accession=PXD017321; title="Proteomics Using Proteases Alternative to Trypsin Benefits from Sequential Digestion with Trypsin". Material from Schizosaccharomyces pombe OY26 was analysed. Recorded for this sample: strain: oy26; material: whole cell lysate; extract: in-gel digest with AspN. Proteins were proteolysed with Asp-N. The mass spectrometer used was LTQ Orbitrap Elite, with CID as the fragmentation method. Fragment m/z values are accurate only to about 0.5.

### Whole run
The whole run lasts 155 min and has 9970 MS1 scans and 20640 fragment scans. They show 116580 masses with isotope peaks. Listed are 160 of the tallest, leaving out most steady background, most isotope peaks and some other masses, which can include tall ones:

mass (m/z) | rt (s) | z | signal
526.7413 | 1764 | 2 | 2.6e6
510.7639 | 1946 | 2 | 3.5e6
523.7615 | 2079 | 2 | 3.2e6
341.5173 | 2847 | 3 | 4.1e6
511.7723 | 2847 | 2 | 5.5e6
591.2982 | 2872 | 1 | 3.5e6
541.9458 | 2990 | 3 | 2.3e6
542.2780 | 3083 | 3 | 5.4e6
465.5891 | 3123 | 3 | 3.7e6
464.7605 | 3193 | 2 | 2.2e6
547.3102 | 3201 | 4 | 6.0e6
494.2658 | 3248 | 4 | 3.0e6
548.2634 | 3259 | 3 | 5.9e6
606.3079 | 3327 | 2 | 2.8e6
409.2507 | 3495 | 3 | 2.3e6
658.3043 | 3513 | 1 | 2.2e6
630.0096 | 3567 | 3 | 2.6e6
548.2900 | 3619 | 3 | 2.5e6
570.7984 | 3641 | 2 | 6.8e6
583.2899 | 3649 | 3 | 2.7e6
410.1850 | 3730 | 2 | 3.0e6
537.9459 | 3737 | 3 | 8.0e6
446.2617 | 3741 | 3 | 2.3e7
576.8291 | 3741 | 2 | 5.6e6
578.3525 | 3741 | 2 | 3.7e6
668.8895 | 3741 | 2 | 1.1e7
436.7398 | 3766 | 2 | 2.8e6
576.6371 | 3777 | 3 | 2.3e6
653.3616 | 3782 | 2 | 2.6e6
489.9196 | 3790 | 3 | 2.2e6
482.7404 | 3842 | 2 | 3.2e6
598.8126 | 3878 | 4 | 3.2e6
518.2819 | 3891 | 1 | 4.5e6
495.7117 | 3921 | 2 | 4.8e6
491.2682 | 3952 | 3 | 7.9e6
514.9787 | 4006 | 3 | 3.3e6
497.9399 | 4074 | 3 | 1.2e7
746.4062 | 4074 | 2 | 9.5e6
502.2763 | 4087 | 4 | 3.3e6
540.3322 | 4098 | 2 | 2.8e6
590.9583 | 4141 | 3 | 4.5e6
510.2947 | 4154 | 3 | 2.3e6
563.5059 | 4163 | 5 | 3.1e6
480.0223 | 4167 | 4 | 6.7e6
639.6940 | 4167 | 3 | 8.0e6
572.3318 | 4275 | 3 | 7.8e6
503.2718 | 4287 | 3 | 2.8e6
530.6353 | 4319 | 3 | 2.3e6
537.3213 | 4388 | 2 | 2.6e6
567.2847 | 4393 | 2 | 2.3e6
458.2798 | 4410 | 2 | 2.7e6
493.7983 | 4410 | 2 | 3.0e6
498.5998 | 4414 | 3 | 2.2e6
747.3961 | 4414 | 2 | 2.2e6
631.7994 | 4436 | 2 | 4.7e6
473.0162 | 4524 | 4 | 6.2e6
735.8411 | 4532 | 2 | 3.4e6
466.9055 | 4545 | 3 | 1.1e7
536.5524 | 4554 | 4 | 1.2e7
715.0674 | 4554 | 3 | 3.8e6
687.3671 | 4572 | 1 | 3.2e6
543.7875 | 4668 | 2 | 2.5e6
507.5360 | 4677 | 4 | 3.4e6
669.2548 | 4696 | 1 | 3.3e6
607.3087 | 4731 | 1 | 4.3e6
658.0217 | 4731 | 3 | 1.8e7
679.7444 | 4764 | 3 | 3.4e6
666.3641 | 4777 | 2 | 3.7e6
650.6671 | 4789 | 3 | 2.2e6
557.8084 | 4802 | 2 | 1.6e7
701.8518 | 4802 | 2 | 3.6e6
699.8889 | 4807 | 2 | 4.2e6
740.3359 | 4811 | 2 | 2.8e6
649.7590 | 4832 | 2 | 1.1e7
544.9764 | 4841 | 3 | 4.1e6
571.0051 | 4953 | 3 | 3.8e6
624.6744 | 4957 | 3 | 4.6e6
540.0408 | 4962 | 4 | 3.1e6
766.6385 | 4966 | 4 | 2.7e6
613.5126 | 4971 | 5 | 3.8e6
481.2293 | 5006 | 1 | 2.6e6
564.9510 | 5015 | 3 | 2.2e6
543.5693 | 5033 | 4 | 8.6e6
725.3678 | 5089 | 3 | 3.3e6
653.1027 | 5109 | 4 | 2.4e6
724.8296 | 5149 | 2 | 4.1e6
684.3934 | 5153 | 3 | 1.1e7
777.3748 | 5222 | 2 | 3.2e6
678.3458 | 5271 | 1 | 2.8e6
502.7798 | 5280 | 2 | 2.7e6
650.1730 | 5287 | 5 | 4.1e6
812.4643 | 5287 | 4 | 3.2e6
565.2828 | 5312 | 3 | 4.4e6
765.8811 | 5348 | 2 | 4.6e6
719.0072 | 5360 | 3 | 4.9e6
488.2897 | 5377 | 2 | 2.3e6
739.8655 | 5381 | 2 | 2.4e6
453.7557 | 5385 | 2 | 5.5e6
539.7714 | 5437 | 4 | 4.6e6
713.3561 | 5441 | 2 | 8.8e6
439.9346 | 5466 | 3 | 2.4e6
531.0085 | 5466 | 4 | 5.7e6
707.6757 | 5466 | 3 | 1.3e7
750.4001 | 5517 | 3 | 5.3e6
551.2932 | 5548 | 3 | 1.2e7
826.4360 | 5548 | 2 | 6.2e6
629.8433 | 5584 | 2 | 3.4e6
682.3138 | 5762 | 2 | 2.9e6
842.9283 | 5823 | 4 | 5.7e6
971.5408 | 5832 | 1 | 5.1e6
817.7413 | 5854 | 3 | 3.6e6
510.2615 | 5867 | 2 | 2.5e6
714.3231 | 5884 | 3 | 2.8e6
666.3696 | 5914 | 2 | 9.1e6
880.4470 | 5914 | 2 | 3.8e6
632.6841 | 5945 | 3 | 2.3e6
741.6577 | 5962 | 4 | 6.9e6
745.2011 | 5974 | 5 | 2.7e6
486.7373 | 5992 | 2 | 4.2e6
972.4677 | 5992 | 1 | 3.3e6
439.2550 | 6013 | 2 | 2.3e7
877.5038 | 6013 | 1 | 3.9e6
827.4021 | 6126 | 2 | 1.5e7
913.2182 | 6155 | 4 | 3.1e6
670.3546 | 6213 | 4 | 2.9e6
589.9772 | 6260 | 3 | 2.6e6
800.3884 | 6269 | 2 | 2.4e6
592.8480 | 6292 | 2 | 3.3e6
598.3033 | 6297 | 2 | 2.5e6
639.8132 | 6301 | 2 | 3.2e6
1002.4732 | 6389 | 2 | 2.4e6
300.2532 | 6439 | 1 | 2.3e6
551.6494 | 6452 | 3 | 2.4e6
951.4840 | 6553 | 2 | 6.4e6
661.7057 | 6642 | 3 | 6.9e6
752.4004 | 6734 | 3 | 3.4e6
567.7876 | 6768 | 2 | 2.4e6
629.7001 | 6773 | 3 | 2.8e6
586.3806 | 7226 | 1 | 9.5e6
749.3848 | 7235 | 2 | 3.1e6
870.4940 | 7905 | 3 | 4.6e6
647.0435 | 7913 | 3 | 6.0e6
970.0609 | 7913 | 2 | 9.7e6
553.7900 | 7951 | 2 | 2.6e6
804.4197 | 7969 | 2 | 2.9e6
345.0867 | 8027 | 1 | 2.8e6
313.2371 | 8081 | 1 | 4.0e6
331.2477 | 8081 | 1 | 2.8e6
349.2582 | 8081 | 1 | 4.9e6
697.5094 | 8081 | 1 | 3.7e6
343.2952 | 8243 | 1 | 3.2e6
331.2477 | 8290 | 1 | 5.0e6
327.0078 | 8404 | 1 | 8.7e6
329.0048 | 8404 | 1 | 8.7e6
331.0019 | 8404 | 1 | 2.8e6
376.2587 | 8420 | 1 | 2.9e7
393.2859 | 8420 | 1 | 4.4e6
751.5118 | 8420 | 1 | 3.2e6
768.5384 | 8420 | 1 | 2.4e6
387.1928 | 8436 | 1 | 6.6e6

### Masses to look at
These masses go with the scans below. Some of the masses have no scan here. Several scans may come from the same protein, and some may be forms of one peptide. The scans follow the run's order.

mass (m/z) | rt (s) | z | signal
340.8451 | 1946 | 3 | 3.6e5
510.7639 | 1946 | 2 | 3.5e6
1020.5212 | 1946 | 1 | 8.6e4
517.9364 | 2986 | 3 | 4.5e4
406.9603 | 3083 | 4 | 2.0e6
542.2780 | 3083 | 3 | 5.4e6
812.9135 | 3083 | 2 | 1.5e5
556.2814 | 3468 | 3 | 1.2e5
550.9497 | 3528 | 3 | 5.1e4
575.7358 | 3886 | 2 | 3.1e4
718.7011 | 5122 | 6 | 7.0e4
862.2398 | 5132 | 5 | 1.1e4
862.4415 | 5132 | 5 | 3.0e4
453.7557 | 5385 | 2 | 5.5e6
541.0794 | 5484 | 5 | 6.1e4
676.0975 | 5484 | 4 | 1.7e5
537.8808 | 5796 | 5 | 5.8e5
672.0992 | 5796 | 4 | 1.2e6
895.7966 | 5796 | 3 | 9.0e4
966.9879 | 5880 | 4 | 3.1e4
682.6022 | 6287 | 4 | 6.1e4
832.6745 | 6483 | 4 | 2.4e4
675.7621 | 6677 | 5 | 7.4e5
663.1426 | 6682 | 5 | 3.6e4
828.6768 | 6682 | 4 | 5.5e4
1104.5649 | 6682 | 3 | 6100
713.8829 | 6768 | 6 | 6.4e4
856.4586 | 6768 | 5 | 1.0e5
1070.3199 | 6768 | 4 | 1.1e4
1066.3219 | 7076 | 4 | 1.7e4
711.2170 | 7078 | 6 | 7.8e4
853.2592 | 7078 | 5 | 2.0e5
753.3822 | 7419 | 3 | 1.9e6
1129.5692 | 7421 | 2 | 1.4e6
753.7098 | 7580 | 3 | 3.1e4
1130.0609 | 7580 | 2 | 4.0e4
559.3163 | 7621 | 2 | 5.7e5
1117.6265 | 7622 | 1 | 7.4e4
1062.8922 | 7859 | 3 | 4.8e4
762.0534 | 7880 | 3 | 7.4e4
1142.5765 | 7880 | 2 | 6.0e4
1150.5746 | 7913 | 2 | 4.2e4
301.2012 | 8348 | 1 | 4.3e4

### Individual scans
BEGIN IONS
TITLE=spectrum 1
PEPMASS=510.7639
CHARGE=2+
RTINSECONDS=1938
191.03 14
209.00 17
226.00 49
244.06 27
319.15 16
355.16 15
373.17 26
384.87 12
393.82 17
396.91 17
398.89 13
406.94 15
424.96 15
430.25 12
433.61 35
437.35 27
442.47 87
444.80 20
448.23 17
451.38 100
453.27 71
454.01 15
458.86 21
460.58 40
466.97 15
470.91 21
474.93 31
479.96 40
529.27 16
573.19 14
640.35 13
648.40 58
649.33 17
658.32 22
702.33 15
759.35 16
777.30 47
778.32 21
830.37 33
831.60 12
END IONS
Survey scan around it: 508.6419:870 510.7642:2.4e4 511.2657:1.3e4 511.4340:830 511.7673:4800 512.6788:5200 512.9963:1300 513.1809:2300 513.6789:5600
Matched peaks:
191.03	y2 +AT
319.15	y3 +K
448.23	y4 +E
648.40	y6 +SL
777.30	y7 +E
453.27	y8(2+) +K
244.06	b2 +DK
373.17	b3 +E
573.19	b5 +SL
702.33	b6 +E
830.37	b7 +K
451.38	b8(2+) +A
430.25	y4-H2O
759.35	y7-H2O
226.00	b2-H2O
355.16	b3-H2O
649.33	y6 13C
778.32	y7 13C
Top hit: DKESLEKAT
Confidence: 0.99

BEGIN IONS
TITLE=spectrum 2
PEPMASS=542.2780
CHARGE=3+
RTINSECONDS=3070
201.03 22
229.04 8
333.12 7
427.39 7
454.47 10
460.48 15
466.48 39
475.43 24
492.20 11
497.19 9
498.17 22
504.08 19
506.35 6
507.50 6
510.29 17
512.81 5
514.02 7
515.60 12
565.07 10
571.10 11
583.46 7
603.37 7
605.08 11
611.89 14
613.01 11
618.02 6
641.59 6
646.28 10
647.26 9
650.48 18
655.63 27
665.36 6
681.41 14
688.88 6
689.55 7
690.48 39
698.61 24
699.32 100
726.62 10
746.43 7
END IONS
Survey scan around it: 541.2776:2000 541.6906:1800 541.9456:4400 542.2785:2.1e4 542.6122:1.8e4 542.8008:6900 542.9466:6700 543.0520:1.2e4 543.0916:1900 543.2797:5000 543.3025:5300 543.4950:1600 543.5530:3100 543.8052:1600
Matched peaks:
427.39	y4
665.36	y6 +HT
333.12	y6(2+)
583.46	y10(2+)
611.89	y11(2+) +G
655.63	y12(2+) +S
699.32	y13(2+) +S
466.48	y13(3+)
504.08	y14(3+) +L
229.04	b2 +DL
510.29	y5-H2O
746.43	y14-H2O(2+)
726.62	b14-H2O(2+)
201.03	a2
Top hit: DLSSGHLLHHTLGTH
Confidence: 0.90

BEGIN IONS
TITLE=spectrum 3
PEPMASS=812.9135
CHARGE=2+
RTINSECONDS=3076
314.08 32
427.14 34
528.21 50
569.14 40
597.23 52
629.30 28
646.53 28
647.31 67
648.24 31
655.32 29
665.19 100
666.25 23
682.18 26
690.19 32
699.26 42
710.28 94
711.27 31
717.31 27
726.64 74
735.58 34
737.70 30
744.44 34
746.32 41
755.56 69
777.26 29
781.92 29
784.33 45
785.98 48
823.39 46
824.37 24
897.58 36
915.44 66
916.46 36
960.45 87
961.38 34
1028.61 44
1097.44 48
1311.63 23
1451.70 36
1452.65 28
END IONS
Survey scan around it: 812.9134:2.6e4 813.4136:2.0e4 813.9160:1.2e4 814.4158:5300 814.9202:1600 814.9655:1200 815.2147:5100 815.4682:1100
The same neutral mass as scan 2, in a different charge state and at about the same time. Recurring here: scan 2's y4, y6 and y12(2+).
Matched peaks:
314.08	y3 +GTH
427.14	y4 +L
528.21	y5 +T
665.19	y6 +H
915.44	y8 +LH
1028.61	y9 +L
655.32	y12(2+) +SGH
755.56	y14(2+) +LS
597.23	b6
710.28	b7 +L
823.39	b8 +L
960.45	b9 +H
1097.44	b10 +H
1311.63	b12 +TL
646.53	y12-H2O(2+)
1451.70	b14-H2O
666.25	y6 13C
711.27	b7 13C
824.37	b8 13C
916.46	y8 13C
961.38	b9 13C
1452.65	b14-H2O 13C
Top hit: DLSSGHLLHHTLGTH
Confidence: 0.99

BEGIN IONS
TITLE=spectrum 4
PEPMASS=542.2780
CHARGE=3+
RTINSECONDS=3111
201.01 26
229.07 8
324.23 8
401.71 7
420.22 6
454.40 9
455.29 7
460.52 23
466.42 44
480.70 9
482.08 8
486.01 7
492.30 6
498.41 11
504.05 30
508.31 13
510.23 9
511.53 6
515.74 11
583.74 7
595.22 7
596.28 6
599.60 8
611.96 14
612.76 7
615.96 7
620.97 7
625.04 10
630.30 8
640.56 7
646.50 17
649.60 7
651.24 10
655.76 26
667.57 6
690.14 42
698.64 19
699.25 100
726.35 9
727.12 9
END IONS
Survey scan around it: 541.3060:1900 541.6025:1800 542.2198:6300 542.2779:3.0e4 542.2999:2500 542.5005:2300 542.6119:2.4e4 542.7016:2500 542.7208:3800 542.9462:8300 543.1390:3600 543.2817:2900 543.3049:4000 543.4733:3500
Same precursor as scan 2. Shared peaks include scan 2's b2, y11(2+), y12(2+), y13(2+), y13(3+) and y14(3+).
Matched peaks:
401.71	y7(2+)
611.96	y11(2+)
655.76	y12(2+) +S
699.25	y13(2+) +S
466.42	y13(3+)
504.05	y14(3+) +L
229.07	b2 +DL
480.70	b9(2+)
510.23	y5-H2O
646.50	y12-H2O(2+)
690.14	y13-H2O(2+)
726.35	b14-H2O(2+)
201.01	a2
Top hit: DLSSGHLLHHTLGTH
Confidence: 0.99

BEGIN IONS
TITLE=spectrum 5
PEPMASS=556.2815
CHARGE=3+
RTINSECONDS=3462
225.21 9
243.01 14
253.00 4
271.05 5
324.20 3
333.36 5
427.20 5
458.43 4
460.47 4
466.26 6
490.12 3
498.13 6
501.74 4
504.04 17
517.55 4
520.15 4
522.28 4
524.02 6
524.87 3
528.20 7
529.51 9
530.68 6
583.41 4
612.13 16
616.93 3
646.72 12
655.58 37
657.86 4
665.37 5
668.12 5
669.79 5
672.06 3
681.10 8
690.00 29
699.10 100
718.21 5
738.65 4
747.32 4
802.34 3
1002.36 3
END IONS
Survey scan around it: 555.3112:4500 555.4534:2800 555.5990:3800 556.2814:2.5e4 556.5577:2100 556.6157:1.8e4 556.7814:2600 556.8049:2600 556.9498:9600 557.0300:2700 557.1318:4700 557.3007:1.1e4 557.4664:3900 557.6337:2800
Against scan 3, the neutral mass is about 42.01 Da heavier. Shared peaks include that scan's y5, y6 and y12(2+). Moved by the same mass: that scan's b9 to 1002.36.
Matched peaks:
528.20	y5
665.37	y6 +H
802.34	y7 +H
458.43	y8(2+) +L
583.41	y10(2+) +HL
655.58	y12(2+) +SG
699.10	y13(2+) +S
504.04	y14(3+) +L
271.05	b2 +[Acetyl]-DL
1002.36	b9
501.74	b9(2+)
646.72	y12-H2O(2+)
690.00	y13-H2O(2+)
253.00	b2-H2O
243.01	a2
612.13	y11(2+) or b11-H2O(2+)
Top hit: [Acetyl]-DLSSGHLLHHTLGTH
Confidence: 0.80

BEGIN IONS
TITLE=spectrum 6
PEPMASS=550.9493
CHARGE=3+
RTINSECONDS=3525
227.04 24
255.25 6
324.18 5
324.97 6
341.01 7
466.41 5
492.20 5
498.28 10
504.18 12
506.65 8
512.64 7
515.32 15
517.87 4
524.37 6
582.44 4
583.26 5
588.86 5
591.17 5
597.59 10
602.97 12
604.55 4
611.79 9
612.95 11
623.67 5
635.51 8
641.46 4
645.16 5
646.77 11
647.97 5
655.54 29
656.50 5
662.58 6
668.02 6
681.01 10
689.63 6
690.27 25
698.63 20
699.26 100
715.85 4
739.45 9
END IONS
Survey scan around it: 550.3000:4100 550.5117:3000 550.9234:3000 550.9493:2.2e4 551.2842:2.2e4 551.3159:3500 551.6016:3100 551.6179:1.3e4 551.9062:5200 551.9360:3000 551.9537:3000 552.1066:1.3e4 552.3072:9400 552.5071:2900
Matched peaks:
583.26	y10(2+)
611.79	y11(2+) +G
655.54	y12(2+) +S
699.26	y13(2+) +S
504.18	y14(3+) +L
255.25	b2 +[Delta:H(2)C(2)]-DL
612.95	b11(2+)
602.97	y11-H2O(2+)
739.45	b14-H2O(2+)
227.04	a2
Top hit: [Delta:H(2)C(2)]-DLSSGHLLHHTLGTH
Confidence: 0.35

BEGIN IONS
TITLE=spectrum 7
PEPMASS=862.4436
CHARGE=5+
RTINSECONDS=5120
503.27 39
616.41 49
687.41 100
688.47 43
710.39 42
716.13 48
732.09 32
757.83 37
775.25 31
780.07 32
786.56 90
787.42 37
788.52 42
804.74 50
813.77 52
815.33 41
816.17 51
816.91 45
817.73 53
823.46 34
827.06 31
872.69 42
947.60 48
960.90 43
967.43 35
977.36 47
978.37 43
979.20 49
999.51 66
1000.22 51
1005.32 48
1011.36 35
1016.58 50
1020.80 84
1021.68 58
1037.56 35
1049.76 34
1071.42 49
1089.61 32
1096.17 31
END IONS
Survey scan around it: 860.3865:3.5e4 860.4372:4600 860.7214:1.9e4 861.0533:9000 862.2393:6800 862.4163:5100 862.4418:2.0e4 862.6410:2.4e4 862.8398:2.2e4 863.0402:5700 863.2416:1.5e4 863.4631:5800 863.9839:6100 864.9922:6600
Matched peaks:
503.27	y4
616.41	y5 +I
687.41	y6 +A
786.56	y7 +V
710.39	b7
823.46	b8 +L
999.51	b18(2+) or y26(3+)
688.47	y6 13C
787.42	y7 13C
Top hit: DLSSGHLLHHTLGTHDFEYQM[Oxidation]EIAKKLTC[Carbamidomethyl]AAVAIKRAE with an M+1 precursor
Confidence: 0.90

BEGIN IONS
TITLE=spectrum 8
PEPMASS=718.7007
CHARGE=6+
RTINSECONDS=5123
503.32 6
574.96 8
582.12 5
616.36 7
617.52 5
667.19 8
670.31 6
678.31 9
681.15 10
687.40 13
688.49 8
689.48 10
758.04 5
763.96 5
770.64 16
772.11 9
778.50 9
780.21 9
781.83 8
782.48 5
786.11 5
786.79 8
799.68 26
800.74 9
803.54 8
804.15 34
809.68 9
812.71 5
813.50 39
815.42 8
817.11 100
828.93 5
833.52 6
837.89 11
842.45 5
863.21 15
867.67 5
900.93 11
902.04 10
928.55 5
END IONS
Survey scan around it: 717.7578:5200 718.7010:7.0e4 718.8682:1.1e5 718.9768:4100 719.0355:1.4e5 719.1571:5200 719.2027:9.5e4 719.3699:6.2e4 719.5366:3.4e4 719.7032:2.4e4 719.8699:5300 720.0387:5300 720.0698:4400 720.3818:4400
Matched peaks:
503.32	y4
616.36	y5 +I
687.40	y6 +A
928.55	y9 +AAV
780.21	y14(2+)
804.15	b15(2+)
Top hit: DLSSGHLLHHTLGTHDFEYQM[Oxidation]EIAKKLTC[Carbamidomethyl]AAVAIKRAE
Confidence: 0.90

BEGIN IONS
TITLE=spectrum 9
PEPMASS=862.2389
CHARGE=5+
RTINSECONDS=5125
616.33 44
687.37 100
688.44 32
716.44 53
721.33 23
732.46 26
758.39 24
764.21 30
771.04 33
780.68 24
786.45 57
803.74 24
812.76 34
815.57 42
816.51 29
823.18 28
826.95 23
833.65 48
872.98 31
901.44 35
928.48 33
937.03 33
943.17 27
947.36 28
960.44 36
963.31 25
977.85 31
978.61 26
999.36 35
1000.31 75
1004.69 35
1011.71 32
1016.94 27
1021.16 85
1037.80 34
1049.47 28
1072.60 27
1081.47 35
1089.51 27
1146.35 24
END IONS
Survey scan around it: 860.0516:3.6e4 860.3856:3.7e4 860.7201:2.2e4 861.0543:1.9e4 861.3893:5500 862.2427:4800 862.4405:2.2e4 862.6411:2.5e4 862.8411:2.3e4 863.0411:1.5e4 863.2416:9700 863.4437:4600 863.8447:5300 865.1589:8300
The same neutral mass as scan 8, at another charge and at about the same time. Shared peaks include scan 8's y5, y6 and y9.
Matched peaks:
616.33	y5
687.37	y6 +A
786.45	y7 +V
928.48	y9 +AA
815.57	y15(2+)
771.04	y20(3+)
960.44	b9
1081.47	b19(2+)
688.44	y6 13C
Top hit: DLSSGHLLHHTLGTHDFEYQM[Oxidation]EIAKKLTC[Carbamidomethyl]AAVAIKRAE
Confidence: 0.90

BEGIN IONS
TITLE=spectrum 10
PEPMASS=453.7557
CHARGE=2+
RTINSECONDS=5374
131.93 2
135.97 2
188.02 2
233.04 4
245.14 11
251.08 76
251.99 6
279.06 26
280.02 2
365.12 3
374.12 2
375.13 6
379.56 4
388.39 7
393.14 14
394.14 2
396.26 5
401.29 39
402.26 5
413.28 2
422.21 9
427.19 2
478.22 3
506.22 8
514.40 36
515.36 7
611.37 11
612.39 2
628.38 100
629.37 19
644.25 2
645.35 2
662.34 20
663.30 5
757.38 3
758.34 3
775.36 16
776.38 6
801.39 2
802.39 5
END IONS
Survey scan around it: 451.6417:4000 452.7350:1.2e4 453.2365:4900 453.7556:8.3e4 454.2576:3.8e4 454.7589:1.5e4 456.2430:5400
Matched peaks:
245.14	y2 +LL
401.29	y3 +R
514.40	y4 +L
628.38	y5 +N
396.26	y6(2+) +Y
279.06	b2 +DY
393.14	b3 +N
506.22	b4 +L
662.34	b5 +R
775.36	b6 +L
611.37	y5-NH3
375.13	b3-H2O
644.25	b5-H2O
645.35	b5-NH3
757.38	b6-H2O
251.08	a2
365.12	a3
478.22	a4
135.97	immonium Y
394.14	b3 13C
402.26	y3 13C
515.36	y4 13C
612.39	y5-NH3 13C
629.37	y5 13C
663.30	b5 13C
776.38	b6 13C
Top hit: DYNLRLL
Confidence: 0.99

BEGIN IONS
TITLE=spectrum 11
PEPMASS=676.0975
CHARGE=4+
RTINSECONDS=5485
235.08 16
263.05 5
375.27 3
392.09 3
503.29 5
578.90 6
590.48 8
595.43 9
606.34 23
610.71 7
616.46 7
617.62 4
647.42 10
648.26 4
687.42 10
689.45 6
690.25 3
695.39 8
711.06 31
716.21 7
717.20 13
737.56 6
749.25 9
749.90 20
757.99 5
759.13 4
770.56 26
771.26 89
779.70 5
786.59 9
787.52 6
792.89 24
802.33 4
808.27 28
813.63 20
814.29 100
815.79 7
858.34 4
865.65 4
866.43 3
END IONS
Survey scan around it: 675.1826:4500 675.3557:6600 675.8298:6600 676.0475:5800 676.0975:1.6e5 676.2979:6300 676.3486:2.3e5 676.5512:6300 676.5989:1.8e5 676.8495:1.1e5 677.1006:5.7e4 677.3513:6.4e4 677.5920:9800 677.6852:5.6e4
Against scan 9, the neutral mass is about 1605.80 Da lighter. Shared peaks include that scan's y5, y6, y7 and y15(2+).
Matched peaks:
375.27	y3 +RAE
503.29	y4 +K
616.46	y5 +I
687.42	y6 +A
786.59	y7 +V
595.43	y11(2+)
716.21	y13(2+) +KL
815.79	y15(2+) +AK
263.05	b2 +DF
392.09	b3 +E
235.08	a2
Top hit: DFEYQM[Oxidation]EIAKKLTC[Carbamidomethyl]AAVAIKRAE
Confidence: 0.99

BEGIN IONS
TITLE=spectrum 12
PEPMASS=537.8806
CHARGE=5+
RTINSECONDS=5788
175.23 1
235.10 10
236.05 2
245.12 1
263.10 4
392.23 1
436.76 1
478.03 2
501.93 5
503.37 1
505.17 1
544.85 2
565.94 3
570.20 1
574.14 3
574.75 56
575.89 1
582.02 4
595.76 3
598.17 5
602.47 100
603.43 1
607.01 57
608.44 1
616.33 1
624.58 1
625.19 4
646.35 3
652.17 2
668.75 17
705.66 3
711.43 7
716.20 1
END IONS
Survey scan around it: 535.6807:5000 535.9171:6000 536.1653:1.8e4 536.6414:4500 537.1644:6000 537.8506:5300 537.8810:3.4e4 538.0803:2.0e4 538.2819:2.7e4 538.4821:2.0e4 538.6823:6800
Matched peaks:
544.85	y10(2+)
652.17	y12(2+) +LT
582.02	y16(3+)
668.75	y18(3+) +ME
263.10	b2 +DF
235.10	a2
Top hit: DFEYQMEIAKKLTC[Carbamidomethyl]AAVAIKRAE
Confidence: 0.99

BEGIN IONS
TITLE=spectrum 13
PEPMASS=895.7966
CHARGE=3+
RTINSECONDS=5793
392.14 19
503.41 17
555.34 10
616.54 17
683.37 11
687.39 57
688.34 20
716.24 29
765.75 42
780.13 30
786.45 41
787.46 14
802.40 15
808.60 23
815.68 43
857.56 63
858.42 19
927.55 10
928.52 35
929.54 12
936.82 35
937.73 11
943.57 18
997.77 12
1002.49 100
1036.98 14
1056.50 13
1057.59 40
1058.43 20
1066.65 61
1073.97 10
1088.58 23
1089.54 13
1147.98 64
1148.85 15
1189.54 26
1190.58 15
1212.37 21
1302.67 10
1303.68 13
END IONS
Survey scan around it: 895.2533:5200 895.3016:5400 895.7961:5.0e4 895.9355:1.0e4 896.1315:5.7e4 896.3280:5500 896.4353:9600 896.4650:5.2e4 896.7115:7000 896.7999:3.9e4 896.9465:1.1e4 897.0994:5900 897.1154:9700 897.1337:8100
Compared with scan 11, this peptide measures about 15.99 Da lighter. Recurring here: scan 11's b3, y4, y6, y7, y13(2+) and y15(2+).
Matched peaks:
503.41	y4
687.39	y6 +AI
786.45	y7 +V
857.56	y8 +A
928.52	y9 +A
1088.58	y10 +C[Carbamidomethyl]
1189.54	y11 +T
1302.67	y12 +L
716.24	y13(2+) +K
780.13	y14(2+) +K
815.68	y15(2+) +A
936.82	y17(2+) +EI
1002.49	y18(2+) +M
1147.98	y20(2+) +YQ
765.75	y20(3+)
1212.37	y21(2+) +E
808.60	y21(3+)
392.14	b3 +DFE
1056.50	b8
927.55	y17-H2O(2+)
683.37	b11-H2O(2+) or b5
688.34	y6 13C
787.46	y7 13C
858.42	y8 13C
929.54	y9 13C
1089.54	y10 13C
1190.58	y11 13C
Top hit: DFEYQMEIAKKLTC[Carbamidomethyl]AAVAIKRAE
Confidence: 0.99

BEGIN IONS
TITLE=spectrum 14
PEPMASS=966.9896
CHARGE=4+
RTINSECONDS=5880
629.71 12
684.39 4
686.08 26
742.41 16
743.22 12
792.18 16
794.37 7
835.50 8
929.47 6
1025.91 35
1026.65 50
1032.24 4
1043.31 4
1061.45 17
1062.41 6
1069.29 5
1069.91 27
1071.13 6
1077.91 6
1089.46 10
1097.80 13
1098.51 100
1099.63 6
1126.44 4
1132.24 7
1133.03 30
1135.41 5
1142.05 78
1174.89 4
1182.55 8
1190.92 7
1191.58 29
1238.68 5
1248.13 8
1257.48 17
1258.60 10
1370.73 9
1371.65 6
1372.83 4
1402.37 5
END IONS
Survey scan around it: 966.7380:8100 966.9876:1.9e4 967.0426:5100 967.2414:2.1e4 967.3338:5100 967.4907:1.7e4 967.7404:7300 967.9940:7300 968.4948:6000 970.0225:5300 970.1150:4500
Matched peaks:
1026.65	y19(2+)
1069.91	y20(2+) +S
1098.51	y21(2+) +G
1142.05	y22(2+) +S
1191.58	y23(2+) +V
1248.13	y24(2+) +L
1077.91	y31(3+)
1061.45	b11
1257.48	b13 +PV
1370.73	b14 +I
686.08	b14(2+)
742.41	b15(2+) +L
792.18	b16(2+) +V
1089.46	y21-H2O(2+)
1133.03	y22-H2O(2+)
1182.55	y23-H2O(2+)
1043.31	b11-H2O
1062.41	b11 13C
1258.60	b13 13C
1371.65	b14 13C
Top hit: DGIGGAYAENLPVILVSGSPN[Deamidated]TNDLSSGHLLHHTLGTH
Confidence: 0.35
Lower-ranked matches: DGIGGAYAENLPVILVSGSPNTN[Deamidated]DLSSGHLLHHTLGTH, 0.35; DGIGGAYAENLPVILVSGSPNTNDLSSGHLLHHTLGTH with an M+1 precursor, 0.20
Deamidation and a 13C precursor both add about 1 Da.

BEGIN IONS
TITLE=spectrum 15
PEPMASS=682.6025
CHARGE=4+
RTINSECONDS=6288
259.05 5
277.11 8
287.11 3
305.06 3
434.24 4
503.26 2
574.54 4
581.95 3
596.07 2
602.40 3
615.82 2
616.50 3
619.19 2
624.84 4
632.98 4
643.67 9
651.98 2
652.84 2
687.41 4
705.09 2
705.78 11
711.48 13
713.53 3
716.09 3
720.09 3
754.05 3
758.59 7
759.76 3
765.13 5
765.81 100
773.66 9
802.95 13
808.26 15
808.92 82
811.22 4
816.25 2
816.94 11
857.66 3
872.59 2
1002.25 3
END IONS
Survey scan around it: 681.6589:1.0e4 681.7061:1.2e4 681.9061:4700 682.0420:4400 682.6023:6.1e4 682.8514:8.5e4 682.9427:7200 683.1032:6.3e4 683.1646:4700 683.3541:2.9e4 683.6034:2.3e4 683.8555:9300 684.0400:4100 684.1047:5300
Relative to scan 13, this peptide measures about 42.01 Da heavier. Shared peaks include scan 13's y4, y6, y13(2+), y18(2+), y20(3+) and y21(3+). Shifted by that mass: that scan's b3 to 434.24.
Matched peaks:
503.26	y4
616.50	y5 +I
687.41	y6 +A
651.98	y12(2+)
716.09	y13(2+) +K
1002.25	y18(2+)
711.48	y19(3+) +Q
765.81	y20(3+) +Y
808.92	y21(3+) +E
305.06	b2 +[Acetyl]-DF
434.24	b3 +E
713.53	b11(2+)
287.11	b2-H2O
277.11	a2
Top hit: [Acetyl]-DFEYQMEIAKKLTC[Carbamidomethyl]AAVAIKRAE
Confidence: 0.80

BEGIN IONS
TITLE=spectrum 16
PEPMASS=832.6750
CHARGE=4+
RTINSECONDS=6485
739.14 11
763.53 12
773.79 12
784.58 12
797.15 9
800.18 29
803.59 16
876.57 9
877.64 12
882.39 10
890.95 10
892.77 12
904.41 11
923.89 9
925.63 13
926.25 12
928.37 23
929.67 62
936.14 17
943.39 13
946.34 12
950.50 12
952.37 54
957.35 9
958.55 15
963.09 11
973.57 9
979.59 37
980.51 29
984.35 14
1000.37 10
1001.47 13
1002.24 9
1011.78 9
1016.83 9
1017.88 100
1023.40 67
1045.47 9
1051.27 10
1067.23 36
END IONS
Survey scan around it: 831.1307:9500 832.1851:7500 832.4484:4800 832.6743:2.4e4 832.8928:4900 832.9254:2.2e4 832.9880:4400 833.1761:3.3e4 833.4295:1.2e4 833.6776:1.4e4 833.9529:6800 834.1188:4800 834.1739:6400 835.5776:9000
Matched peaks:
979.59	y26(3+)
943.39	b7
950.50	b16(2+)
Top hit: DFEYQMEIAKKLTC[Carbamidomethyl]AAVAIKRAEDAPVM[Oxidation]I
Confidence: 0.65
Lower-ranked matches: DFEYQM[Oxidation]EIAKKLTC[Carbamidomethyl]AAVAIKRAEDAPVMI, 0.25
The peaks do not settle the modification site.

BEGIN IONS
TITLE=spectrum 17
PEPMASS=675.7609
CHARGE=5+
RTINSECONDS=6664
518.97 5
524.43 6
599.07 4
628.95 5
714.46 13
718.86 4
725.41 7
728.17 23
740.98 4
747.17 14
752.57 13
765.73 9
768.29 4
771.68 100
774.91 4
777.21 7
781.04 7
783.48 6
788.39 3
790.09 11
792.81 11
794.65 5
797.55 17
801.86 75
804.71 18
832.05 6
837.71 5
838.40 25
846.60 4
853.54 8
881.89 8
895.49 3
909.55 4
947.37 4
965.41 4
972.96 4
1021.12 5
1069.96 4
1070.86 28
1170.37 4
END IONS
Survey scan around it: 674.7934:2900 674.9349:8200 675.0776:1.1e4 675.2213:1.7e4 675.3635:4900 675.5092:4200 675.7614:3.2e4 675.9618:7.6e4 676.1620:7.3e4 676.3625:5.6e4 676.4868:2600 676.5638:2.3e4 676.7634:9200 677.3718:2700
Matched peaks:
965.41	b9
Top hit: TKDAESTMTVGTYLAQRLVEIGIKNHFVVPG
Confidence: 0.60

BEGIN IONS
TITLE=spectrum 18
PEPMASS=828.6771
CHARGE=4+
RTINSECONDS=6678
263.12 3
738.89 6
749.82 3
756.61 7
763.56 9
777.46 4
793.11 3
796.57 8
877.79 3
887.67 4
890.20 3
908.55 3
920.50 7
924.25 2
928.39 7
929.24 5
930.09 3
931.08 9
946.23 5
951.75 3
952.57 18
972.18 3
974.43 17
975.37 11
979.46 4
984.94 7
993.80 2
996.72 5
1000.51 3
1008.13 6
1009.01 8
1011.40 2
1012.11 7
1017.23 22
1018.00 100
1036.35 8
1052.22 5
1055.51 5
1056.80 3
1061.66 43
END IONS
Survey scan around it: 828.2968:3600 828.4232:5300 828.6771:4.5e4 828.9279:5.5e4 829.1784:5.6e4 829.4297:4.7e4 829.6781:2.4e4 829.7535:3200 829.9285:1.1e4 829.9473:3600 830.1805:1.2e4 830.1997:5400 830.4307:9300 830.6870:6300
Matched peaks:
908.55	y17(2+)
974.43	y26(3+)
1017.23	y27(3+) or b27(3+)
Top hit: DFEYQMEIAKKLTC[Carbamidomethyl]AAVAIKRAEDAPVMI
Confidence: 0.90

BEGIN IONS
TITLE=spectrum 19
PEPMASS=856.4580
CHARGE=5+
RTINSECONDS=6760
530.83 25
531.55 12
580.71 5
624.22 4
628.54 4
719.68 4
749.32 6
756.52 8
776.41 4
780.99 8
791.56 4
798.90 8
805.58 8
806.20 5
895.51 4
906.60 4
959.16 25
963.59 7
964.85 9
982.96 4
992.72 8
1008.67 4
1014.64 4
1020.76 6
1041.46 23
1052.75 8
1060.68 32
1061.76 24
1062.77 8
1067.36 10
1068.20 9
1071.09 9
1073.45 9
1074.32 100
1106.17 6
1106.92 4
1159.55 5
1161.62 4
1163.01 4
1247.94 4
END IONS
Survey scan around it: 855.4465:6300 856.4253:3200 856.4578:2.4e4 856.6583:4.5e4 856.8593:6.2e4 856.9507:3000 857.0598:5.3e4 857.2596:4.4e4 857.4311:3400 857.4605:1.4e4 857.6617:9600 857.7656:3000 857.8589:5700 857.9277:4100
Matched peaks:
628.54	y5
791.56	y6 +Y
906.60	y7 +D
963.59	y8 +G
1060.68	y9 +P
530.83	y9(2+)
1159.55	y10 +V
1067.36	y28(3+)
1041.46	b19(2+)
1247.94	b23(2+)
1061.76	y9 13C
Top hit: TKDAESTM[Oxidation]TVGTYLAQRLVEIGIKNHFVVPGDYNLRLL
Confidence: 0.90

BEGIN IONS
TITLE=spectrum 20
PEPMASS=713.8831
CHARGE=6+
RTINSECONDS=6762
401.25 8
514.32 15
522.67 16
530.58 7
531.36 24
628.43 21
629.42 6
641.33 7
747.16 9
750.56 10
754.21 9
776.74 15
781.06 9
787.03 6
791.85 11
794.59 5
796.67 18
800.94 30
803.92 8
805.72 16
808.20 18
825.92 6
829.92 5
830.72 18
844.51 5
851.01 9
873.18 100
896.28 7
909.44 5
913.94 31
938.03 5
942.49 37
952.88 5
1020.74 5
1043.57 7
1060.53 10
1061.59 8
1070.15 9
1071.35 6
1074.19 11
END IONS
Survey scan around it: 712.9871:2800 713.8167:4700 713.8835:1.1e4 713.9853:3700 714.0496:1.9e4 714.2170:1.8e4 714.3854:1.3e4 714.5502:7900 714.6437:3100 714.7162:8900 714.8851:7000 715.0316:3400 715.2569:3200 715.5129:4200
Relative to scan 10, the neutral mass is about 3371.76 Da heavier. The peaks in common include that scan's y3, y4 and y5.
Matched peaks:
401.25	y3 +RLL
514.32	y4 +L
628.43	y5 +N
1060.53	y9
803.92	y21(3+)
1043.57	y9-NH3
629.42	y5 13C
1061.59	y9 13C
Top hit: TKDAESTM[Oxidation]TVGTYLAQRLVEIGIKNHFVVPGDYNLRLL
Confidence: 0.60

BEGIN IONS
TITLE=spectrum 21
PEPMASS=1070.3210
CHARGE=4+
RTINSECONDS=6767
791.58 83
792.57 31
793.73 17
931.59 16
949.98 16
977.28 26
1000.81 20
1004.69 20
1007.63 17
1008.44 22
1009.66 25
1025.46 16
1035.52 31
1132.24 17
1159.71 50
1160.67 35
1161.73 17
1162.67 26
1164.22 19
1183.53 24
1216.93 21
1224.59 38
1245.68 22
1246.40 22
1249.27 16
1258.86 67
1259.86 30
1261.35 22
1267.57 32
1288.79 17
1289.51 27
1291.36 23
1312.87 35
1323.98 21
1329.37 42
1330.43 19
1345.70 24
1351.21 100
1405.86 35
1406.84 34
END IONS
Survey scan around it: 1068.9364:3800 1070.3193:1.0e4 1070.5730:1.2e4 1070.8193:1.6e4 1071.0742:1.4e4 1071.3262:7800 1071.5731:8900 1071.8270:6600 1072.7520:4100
Matched peaks:
791.58	y6
1159.71	y10
1258.86	y11 +V
1405.86	y12 +F
1245.68	y33(3+)
1288.79	y34(3+) +E
1162.67	b21(2+)
1345.70	b36(3+)
792.57	y6 13C
1160.67	y10 13C
1259.86	y11 13C
1406.84	y12 13C
Top hit: TKDAESTM[Oxidation]TVGTYLAQRLVEIGIKNHFVVPGDYNLRLL
Confidence: 0.90

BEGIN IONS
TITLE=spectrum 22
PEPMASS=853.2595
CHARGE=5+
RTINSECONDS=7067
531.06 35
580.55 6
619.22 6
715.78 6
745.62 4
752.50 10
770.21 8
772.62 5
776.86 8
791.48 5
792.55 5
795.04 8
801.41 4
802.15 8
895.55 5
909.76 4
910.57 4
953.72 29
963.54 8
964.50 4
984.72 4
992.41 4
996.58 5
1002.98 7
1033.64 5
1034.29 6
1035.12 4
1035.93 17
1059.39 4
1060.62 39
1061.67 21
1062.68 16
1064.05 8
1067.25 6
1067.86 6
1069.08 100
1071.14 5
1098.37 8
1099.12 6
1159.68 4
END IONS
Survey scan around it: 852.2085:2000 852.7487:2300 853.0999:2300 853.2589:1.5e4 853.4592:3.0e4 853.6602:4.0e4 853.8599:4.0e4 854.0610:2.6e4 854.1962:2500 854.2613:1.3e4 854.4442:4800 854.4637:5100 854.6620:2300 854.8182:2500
Relative to scan 19, this peptide measures about 15.99 Da lighter. Shared peaks include scan 19's y6, y8, y9, y9(2+) and y10. Shifted by that mass, divided by the ion's charge: that scan's b19(2+) to 1033.64.
Matched peaks:
791.48	y6
963.54	y8 +GD
1060.62	y9 +P
531.06	y9(2+)
1159.68	y10 +V
1099.12	y19(2+)
1033.64	b19(2+)
964.50	y8 13C
1061.67	y9 13C
Top hit: TKDAESTMTVGTYLAQRLVEIGIKNHFVVPGDYNLRLL
Confidence: 0.60

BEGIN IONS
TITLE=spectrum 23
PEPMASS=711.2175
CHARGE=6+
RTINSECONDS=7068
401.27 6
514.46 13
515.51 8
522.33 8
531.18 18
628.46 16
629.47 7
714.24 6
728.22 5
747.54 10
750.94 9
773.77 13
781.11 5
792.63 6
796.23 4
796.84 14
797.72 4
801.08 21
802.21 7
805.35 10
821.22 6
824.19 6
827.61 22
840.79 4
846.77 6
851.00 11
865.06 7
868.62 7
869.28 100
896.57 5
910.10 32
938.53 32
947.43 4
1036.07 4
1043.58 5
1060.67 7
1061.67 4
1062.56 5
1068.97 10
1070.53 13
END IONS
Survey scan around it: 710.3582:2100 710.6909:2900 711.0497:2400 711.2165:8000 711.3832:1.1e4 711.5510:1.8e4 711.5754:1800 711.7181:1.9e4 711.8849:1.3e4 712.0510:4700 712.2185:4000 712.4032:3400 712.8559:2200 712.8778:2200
Relative to scan 19, this peptide measures about 15.99 Da lighter. The peaks in common include that scan's y5, y9 and y9(2+).
Matched peaks:
401.27	y3 +RLL
514.46	y4 +L
628.46	y5 +N
1060.67	y9
531.18	y9(2+)
1043.58	y9-NH3
629.47	y5 13C
1061.67	y9 13C
Top hit: TKDAESTMTVGTYLAQRLVEIGIKNHFVVPGDYNLRLL
Confidence: 0.60

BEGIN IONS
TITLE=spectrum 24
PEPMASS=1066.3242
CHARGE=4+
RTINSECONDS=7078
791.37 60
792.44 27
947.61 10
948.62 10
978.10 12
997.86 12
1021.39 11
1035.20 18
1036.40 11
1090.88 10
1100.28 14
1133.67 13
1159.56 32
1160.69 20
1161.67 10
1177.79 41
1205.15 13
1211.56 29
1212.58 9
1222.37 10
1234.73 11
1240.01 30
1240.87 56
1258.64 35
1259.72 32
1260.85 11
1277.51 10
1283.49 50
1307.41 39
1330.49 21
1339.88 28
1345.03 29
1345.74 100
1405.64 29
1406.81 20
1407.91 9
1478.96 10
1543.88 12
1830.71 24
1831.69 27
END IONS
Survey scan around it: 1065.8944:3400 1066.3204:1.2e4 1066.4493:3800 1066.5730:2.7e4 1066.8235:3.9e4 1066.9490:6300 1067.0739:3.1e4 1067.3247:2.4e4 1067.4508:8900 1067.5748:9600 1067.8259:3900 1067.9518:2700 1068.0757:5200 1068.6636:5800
Compared with scan 21, the neutral mass is about 15.99 Da lighter. The peaks in common include scan 21's y6, y10, y11 and y12.
Matched peaks:
791.37	y6
1159.56	y10
1258.64	y11 +V
1405.64	y12 +F
978.10	y17(2+)
1205.15	y21(2+)
1283.49	y22(2+) +R
1133.67	y30(3+)
1177.79	y31(3+) +M
1345.03	y36(3+)
1222.37	b12
1240.01	b23(2+) or y33(3+)
792.44	y6 13C
1160.69	y10 13C
1259.72	y11 13C
1406.81	y12 13C
Top hit: TKDAESTMTVGTYLAQRLVEIGIKNHFVVPGDYNLRLL
Confidence: 0.90

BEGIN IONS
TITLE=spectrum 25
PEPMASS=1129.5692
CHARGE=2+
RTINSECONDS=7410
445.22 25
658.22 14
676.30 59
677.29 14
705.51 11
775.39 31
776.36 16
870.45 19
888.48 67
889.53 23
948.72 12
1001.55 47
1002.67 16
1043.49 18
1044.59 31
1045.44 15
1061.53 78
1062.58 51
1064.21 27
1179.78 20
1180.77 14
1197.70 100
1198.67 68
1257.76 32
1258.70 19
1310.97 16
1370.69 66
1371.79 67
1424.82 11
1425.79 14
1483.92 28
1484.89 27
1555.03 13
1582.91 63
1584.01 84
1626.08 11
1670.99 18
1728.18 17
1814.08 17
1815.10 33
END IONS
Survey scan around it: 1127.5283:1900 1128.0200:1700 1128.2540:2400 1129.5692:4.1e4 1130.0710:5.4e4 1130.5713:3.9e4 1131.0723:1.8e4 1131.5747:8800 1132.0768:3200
Matched peaks:
445.22	y4
676.30	y7 +SGS
775.39	y8 +V
888.48	y9 +L
1001.55	y10 +I
1197.70	y12 +PV
1424.82	y14 +NL
705.51	b8
1061.53	b11 +ENL
1257.76	b13 +PV
1370.69	b14 +I
1483.92	b15 +L
1582.91	b16 +V
1814.08	b19 +SGS
658.22	y7-H2O
870.45	y9-H2O
1043.49	b11-H2O
677.29	y7 13C
776.36	y8 13C
889.53	y9 13C
1002.67	y10 13C
1062.58	b11 13C
1198.67	y12 13C
1258.70	b13 13C
1371.79	b14 13C
1484.89	b15 13C
Top hit: DGIGGAYAENLPVILVSGSPNTN
Confidence: 0.90

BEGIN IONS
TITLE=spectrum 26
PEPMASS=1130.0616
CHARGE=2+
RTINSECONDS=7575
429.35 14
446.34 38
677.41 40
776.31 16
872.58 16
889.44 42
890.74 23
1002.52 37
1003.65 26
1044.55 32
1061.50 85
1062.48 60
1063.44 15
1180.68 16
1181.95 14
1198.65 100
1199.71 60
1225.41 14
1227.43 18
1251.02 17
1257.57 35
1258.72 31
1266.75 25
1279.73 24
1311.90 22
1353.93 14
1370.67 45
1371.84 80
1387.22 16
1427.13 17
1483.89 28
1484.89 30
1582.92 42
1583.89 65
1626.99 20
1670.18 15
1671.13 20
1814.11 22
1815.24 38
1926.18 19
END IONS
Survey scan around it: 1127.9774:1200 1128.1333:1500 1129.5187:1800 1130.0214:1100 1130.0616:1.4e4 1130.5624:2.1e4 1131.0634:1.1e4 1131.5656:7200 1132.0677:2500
Relative to scan 25, the neutral mass is about 0.98 Da heavier. Shared peaks include that scan's b11, b13, b14, b15, b16 and b19.
Matched peaks:
446.34	y4
677.41	y7 +SGS
776.31	y8 +V
889.44	y9 +L
1002.52	y10 +I
1198.65	y12 +PV
1311.90	y13 +L
1061.50	b11
1257.57	b13 +PV
1370.67	b14 +I
1483.89	b15 +L
1582.92	b16 +V
1814.11	b19 +SGS
429.35	y4-NH3
872.58	y9-NH3
1180.68	y12-H2O
1044.55	b11-NH3
1003.65	y10 13C
1062.48	b11 13C
1199.71	y12 13C
1258.72	b13 13C
1484.89	b15 13C
Top hit: DGIGGAYAENLPVILVSGSPN[Deamidated]TN
Confidence: 0.55
Lower-ranked matches: DGIGGAYAENLPVILVSGSPNTN[Deamidated], 0.35
The peaks do not settle the modification site.

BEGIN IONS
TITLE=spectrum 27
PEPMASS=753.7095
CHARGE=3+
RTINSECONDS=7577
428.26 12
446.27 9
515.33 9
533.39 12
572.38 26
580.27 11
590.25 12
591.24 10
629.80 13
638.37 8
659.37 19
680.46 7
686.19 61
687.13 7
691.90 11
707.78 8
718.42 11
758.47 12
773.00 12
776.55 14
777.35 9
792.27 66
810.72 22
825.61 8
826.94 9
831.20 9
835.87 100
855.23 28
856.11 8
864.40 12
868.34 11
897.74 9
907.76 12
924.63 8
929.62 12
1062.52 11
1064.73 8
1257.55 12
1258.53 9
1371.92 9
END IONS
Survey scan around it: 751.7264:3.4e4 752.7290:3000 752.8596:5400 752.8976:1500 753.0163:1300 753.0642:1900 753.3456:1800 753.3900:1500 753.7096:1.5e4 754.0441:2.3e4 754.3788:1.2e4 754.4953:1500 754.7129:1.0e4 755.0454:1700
Matched peaks:
1062.52	b11
580.27	b12(2+) +P
629.80	b13(2+) +V
686.19	b14(2+) +I
792.27	b16(2+) +LV
835.87	b17(2+) +S
864.40	b18(2+) +G
907.76	b19(2+) +S
428.26	y4-NH3
826.94	b17-H2O(2+)
Top hit: DGIGGAYAEN[Deamidated]LPVILVSGSPNTN
Confidence: 0.35
Lower-ranked matches: DGIGGAYAENLPVILVSGSPN[Deamidated]TN, 0.10; DGIGGAYAENLPVILVSGSPNTN[Deamidated], 0.10
The peaks do not settle the modification site.

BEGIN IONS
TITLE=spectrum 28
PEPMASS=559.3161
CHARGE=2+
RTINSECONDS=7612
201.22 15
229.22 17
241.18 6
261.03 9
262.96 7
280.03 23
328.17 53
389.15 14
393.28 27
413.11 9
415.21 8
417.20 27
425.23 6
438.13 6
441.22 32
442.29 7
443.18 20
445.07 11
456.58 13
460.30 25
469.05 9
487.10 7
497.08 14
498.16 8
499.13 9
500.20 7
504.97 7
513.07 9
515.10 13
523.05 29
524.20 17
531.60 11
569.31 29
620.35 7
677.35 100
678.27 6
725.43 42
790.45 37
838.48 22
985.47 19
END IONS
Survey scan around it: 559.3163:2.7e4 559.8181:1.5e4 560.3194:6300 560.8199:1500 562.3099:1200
Matched peaks:
280.03	y2 +FN
393.28	y3 +L
620.35	y6 +AGV
677.35	y7 +G
790.45	y8 +I
229.22	b2 +DL
328.17	b3 +V
441.22	b4 +I
569.31	b6 +GA
725.43	b8 +GV
838.48	b9 +L
985.47	b10 +F
262.96	y2-NH3
201.22	a2
442.29	b4 13C
678.27	y7 13C
Top hit: DLVIGAGVLFN
Confidence: 0.99

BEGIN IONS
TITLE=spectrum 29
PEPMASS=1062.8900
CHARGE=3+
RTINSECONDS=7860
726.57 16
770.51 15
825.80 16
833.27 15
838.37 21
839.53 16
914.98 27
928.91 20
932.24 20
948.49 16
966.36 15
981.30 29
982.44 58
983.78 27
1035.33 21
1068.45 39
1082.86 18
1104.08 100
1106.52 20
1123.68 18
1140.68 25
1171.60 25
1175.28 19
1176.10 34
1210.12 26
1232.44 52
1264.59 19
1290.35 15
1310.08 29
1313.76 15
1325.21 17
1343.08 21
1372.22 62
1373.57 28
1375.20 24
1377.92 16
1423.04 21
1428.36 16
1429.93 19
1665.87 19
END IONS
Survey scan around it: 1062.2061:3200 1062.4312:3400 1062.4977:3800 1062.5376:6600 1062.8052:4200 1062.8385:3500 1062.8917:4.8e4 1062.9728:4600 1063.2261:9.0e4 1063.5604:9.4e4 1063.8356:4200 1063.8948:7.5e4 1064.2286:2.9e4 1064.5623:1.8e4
Matched peaks:
770.51	y7
981.30	y9 +PN
1123.68	y11 +AA
1175.28	y21(2+)
1310.08	y24(2+) +GVL
1373.57	y26(2+) +GA
838.37	b9
833.27	b16(2+)
1068.45	b20(2+)
1106.52	y11-NH3
Top hit: DLVIGAGVLFNDYSTVGWRAAPNPNILLNS
Confidence: 0.90

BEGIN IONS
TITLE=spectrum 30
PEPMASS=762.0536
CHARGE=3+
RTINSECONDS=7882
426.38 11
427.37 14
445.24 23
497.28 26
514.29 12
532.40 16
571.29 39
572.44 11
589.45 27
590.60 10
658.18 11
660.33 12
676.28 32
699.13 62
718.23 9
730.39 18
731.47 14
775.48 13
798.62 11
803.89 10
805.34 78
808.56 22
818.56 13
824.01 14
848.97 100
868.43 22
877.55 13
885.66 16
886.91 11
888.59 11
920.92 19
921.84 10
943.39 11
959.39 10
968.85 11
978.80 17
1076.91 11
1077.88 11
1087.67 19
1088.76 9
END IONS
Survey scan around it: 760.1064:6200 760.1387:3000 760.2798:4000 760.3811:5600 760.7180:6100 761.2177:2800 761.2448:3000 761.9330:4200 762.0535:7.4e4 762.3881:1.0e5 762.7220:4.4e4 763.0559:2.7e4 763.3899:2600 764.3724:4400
Compared with scan 25, this peptide measures about 26.02 Da heavier. Recurring here: that scan's y4, y7, y8 and y9. Moved by the same mass: scan 25's b11 to 1087.67.
Matched peaks:
445.24	y4
532.40	y5 +S
589.45	y6 +G
676.28	y7 +S
775.48	y8 +V
888.59	y9 +L
426.38	b5
497.28	b6 +A
660.33	b7 +Y
1087.67	b11
699.13	b14(2+) +PVI
805.34	b16(2+) +LV
920.92	b19(2+) +SGS
1076.91	b22(2+) +PNT
427.37	y4-H2O
514.29	y5-H2O
571.29	y6-H2O
572.44	y6-H2O 13C
590.60	y6 13C
1088.76	b11 13C
Top hit: [Delta:H(2)C(2)]-DGIGGAYAENLPVILVSGSPNTN
Confidence: 0.85

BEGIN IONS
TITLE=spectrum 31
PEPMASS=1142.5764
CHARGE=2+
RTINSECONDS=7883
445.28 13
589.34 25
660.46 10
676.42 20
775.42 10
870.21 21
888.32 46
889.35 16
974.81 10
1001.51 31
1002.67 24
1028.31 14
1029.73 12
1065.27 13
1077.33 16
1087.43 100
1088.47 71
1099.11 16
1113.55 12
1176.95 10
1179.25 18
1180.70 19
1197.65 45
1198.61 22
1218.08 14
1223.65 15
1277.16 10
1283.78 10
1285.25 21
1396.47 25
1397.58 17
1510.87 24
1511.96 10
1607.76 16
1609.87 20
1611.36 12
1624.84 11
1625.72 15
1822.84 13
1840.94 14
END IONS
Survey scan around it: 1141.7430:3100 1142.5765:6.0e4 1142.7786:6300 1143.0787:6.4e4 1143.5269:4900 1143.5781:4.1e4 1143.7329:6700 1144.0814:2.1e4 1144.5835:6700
Matched peaks:
445.28	y4
589.34	y6 +GS
676.42	y7 +S
775.42	y8 +V
888.32	y9 +L
1001.51	y10 +I
1197.65	y12 +PV
1624.84	y16
660.46	b7
1087.43	b11
1283.78	b13 +PV
1396.47	b14 +I
1180.70	y12-NH3
1607.76	y16-NH3
1840.94	y18-H2O
1822.84	b19-NH3
889.35	y9 13C
1002.67	y10 13C
1088.47	b11 13C
1198.61	y12 13C
1397.58	b14 13C
Top hit: [Delta:H(2)C(2)]-DGIGGAYAENLPVILVSGSPNTN
Confidence: 0.30

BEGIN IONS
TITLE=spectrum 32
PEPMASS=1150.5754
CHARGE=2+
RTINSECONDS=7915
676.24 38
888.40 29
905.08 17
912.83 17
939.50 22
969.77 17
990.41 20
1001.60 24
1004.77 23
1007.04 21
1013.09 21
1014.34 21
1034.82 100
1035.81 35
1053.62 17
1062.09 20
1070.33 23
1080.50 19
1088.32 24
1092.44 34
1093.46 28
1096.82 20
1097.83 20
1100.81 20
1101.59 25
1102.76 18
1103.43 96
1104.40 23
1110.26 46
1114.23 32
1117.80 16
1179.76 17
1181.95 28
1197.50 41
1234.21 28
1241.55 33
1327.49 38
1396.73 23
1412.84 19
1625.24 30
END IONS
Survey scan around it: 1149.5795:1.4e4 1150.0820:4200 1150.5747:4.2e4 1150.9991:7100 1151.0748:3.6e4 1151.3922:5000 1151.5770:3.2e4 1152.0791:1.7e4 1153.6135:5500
Matched peaks:
888.40	y9
1001.60	y10 +I
1197.50	y12 +PV
990.41	b10
1103.43	b11 +L
1412.84	b14 +PVI
676.24	y7 or b7
1104.40	b11 13C
Top hit: [Acetyl]-DGIGGAYAENLPVILVSGSPNTN
Confidence: 0.30

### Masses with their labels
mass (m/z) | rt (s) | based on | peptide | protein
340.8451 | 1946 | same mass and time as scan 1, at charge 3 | DKESLEKAT | pdc101
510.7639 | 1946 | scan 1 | DKESLEKAT | pdc101
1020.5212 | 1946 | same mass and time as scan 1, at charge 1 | DKESLEKAT | pdc101
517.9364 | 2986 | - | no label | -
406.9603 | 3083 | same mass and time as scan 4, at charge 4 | DLSSGHLLHHTLGTH | pdc101
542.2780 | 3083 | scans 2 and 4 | DLSSGHLLHHTLGTH | pdc101
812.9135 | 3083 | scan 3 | DLSSGHLLHHTLGTH | pdc101
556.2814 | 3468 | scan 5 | [Acetyl]-DLSSGHLLHHTLGTH (uncertain) | pdc101, if the peptide is right
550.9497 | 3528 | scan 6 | [Delta:H(2)C(2)]-DLSSGHLLHHTLGTH (only a guess) | pdc101, if the peptide is right
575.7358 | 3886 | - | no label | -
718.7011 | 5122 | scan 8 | DLSSGHLLHHTLGTHDFEYQM[Oxidation]EIAKKLTC[Carbamidomethyl]AAVAIKRAE | pdc101
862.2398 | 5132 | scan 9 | DLSSGHLLHHTLGTHDFEYQM[Oxidation]EIAKKLTC[Carbamidomethyl]AAVAIKRAE | pdc101
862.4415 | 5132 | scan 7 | DLSSGHLLHHTLGTHDFEYQM[Oxidation]EIAKKLTC[Carbamidomethyl]AAVAIKRAE with an M+1 precursor | pdc101
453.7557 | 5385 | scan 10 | DYNLRLL | pdc101
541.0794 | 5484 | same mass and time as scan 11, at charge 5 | DFEYQM[Oxidation]EIAKKLTC[Carbamidomethyl]AAVAIKRAE | pdc101
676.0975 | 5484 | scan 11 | DFEYQM[Oxidation]EIAKKLTC[Carbamidomethyl]AAVAIKRAE | pdc101
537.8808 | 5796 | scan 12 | DFEYQMEIAKKLTC[Carbamidomethyl]AAVAIKRAE | pdc101
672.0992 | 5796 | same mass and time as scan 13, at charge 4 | DFEYQMEIAKKLTC[Carbamidomethyl]AAVAIKRAE | pdc101
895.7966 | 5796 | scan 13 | DFEYQMEIAKKLTC[Carbamidomethyl]AAVAIKRAE | pdc101
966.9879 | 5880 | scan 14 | DGIGGAYAENLPVILVSGSPN[Deamidated]TNDLSSGHLLHHTLGTH (uncertain) | pdc101
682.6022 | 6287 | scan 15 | [Acetyl]-DFEYQMEIAKKLTC[Carbamidomethyl]AAVAIKRAE (uncertain) | pdc101, if the peptide is right
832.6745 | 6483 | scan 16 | DFEYQMEIAKKLTC[Carbamidomethyl]AAVAIKRAEDAPVM[Oxidation]I (site uncertain) | pdc101
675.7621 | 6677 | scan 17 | TKDAESTMTVGTYLAQRLVEIGIKNHFVVPG (uncertain) | pdc101, if the peptide is right
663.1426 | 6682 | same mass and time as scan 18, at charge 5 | DFEYQMEIAKKLTC[Carbamidomethyl]AAVAIKRAEDAPVMI | pdc101
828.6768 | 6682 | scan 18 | DFEYQMEIAKKLTC[Carbamidomethyl]AAVAIKRAEDAPVMI | pdc101
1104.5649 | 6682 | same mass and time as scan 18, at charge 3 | DFEYQMEIAKKLTC[Carbamidomethyl]AAVAIKRAEDAPVMI | pdc101
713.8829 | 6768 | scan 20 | TKDAESTM[Oxidation]TVGTYLAQRLVEIGIKNHFVVPGDYNLRLL (uncertain) | pdc101, if the peptide is right
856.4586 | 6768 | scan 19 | TKDAESTM[Oxidation]TVGTYLAQRLVEIGIKNHFVVPGDYNLRLL | pdc101
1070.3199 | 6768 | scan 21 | TKDAESTM[Oxidation]TVGTYLAQRLVEIGIKNHFVVPGDYNLRLL | pdc101
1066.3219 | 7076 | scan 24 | TKDAESTMTVGTYLAQRLVEIGIKNHFVVPGDYNLRLL | pdc101
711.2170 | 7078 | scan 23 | TKDAESTMTVGTYLAQRLVEIGIKNHFVVPGDYNLRLL (uncertain) | pdc101, if the peptide is right
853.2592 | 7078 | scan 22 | TKDAESTMTVGTYLAQRLVEIGIKNHFVVPGDYNLRLL (uncertain) | pdc101, if the peptide is right
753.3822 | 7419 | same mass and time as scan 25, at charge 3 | DGIGGAYAENLPVILVSGSPNTN | pdc101
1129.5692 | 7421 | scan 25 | DGIGGAYAENLPVILVSGSPNTN | pdc101
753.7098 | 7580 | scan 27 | DGIGGAYAEN[Deamidated]LPVILVSGSPNTN (only a guess) | pdc101, if the peptide is right
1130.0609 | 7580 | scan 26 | DGIGGAYAENLPVILVSGSPN[Deamidated]TN (site uncertain) | pdc101
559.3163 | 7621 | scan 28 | DLVIGAGVLFN | pdc101
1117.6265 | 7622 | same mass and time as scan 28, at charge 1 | DLVIGAGVLFN | pdc101
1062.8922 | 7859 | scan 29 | DLVIGAGVLFNDYSTVGWRAAPNPNILLNS | pdc101
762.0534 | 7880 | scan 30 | [Delta:H(2)C(2)]-DGIGGAYAENLPVILVSGSPNTN | pdc101
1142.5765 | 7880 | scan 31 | [Delta:H(2)C(2)]-DGIGGAYAENLPVILVSGSPNTN (only a guess) | pdc101, if the peptide is right
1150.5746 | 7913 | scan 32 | [Acetyl]-DGIGGAYAENLPVILVSGSPNTN (only a guess) | pdc101, if the peptide is right
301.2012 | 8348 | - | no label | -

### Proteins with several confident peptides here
- Scans 1, 2, 3, 4, 7, 8, 9, 10, 11, 12, 13, 14, 16, 18, 19, 21, 24, 25, 26, 28, 29 and 30: 11 peptides of Probable pyruvate decarboxylase Pdc101 (pdc101, Q92345). These scans cover residues 2-39, 88-154, 197-205 and 285-314 of its 569 residues. Scans 5, 6, 15, 17, 20, 22, 23, 27, 31 and 32 may belong here too.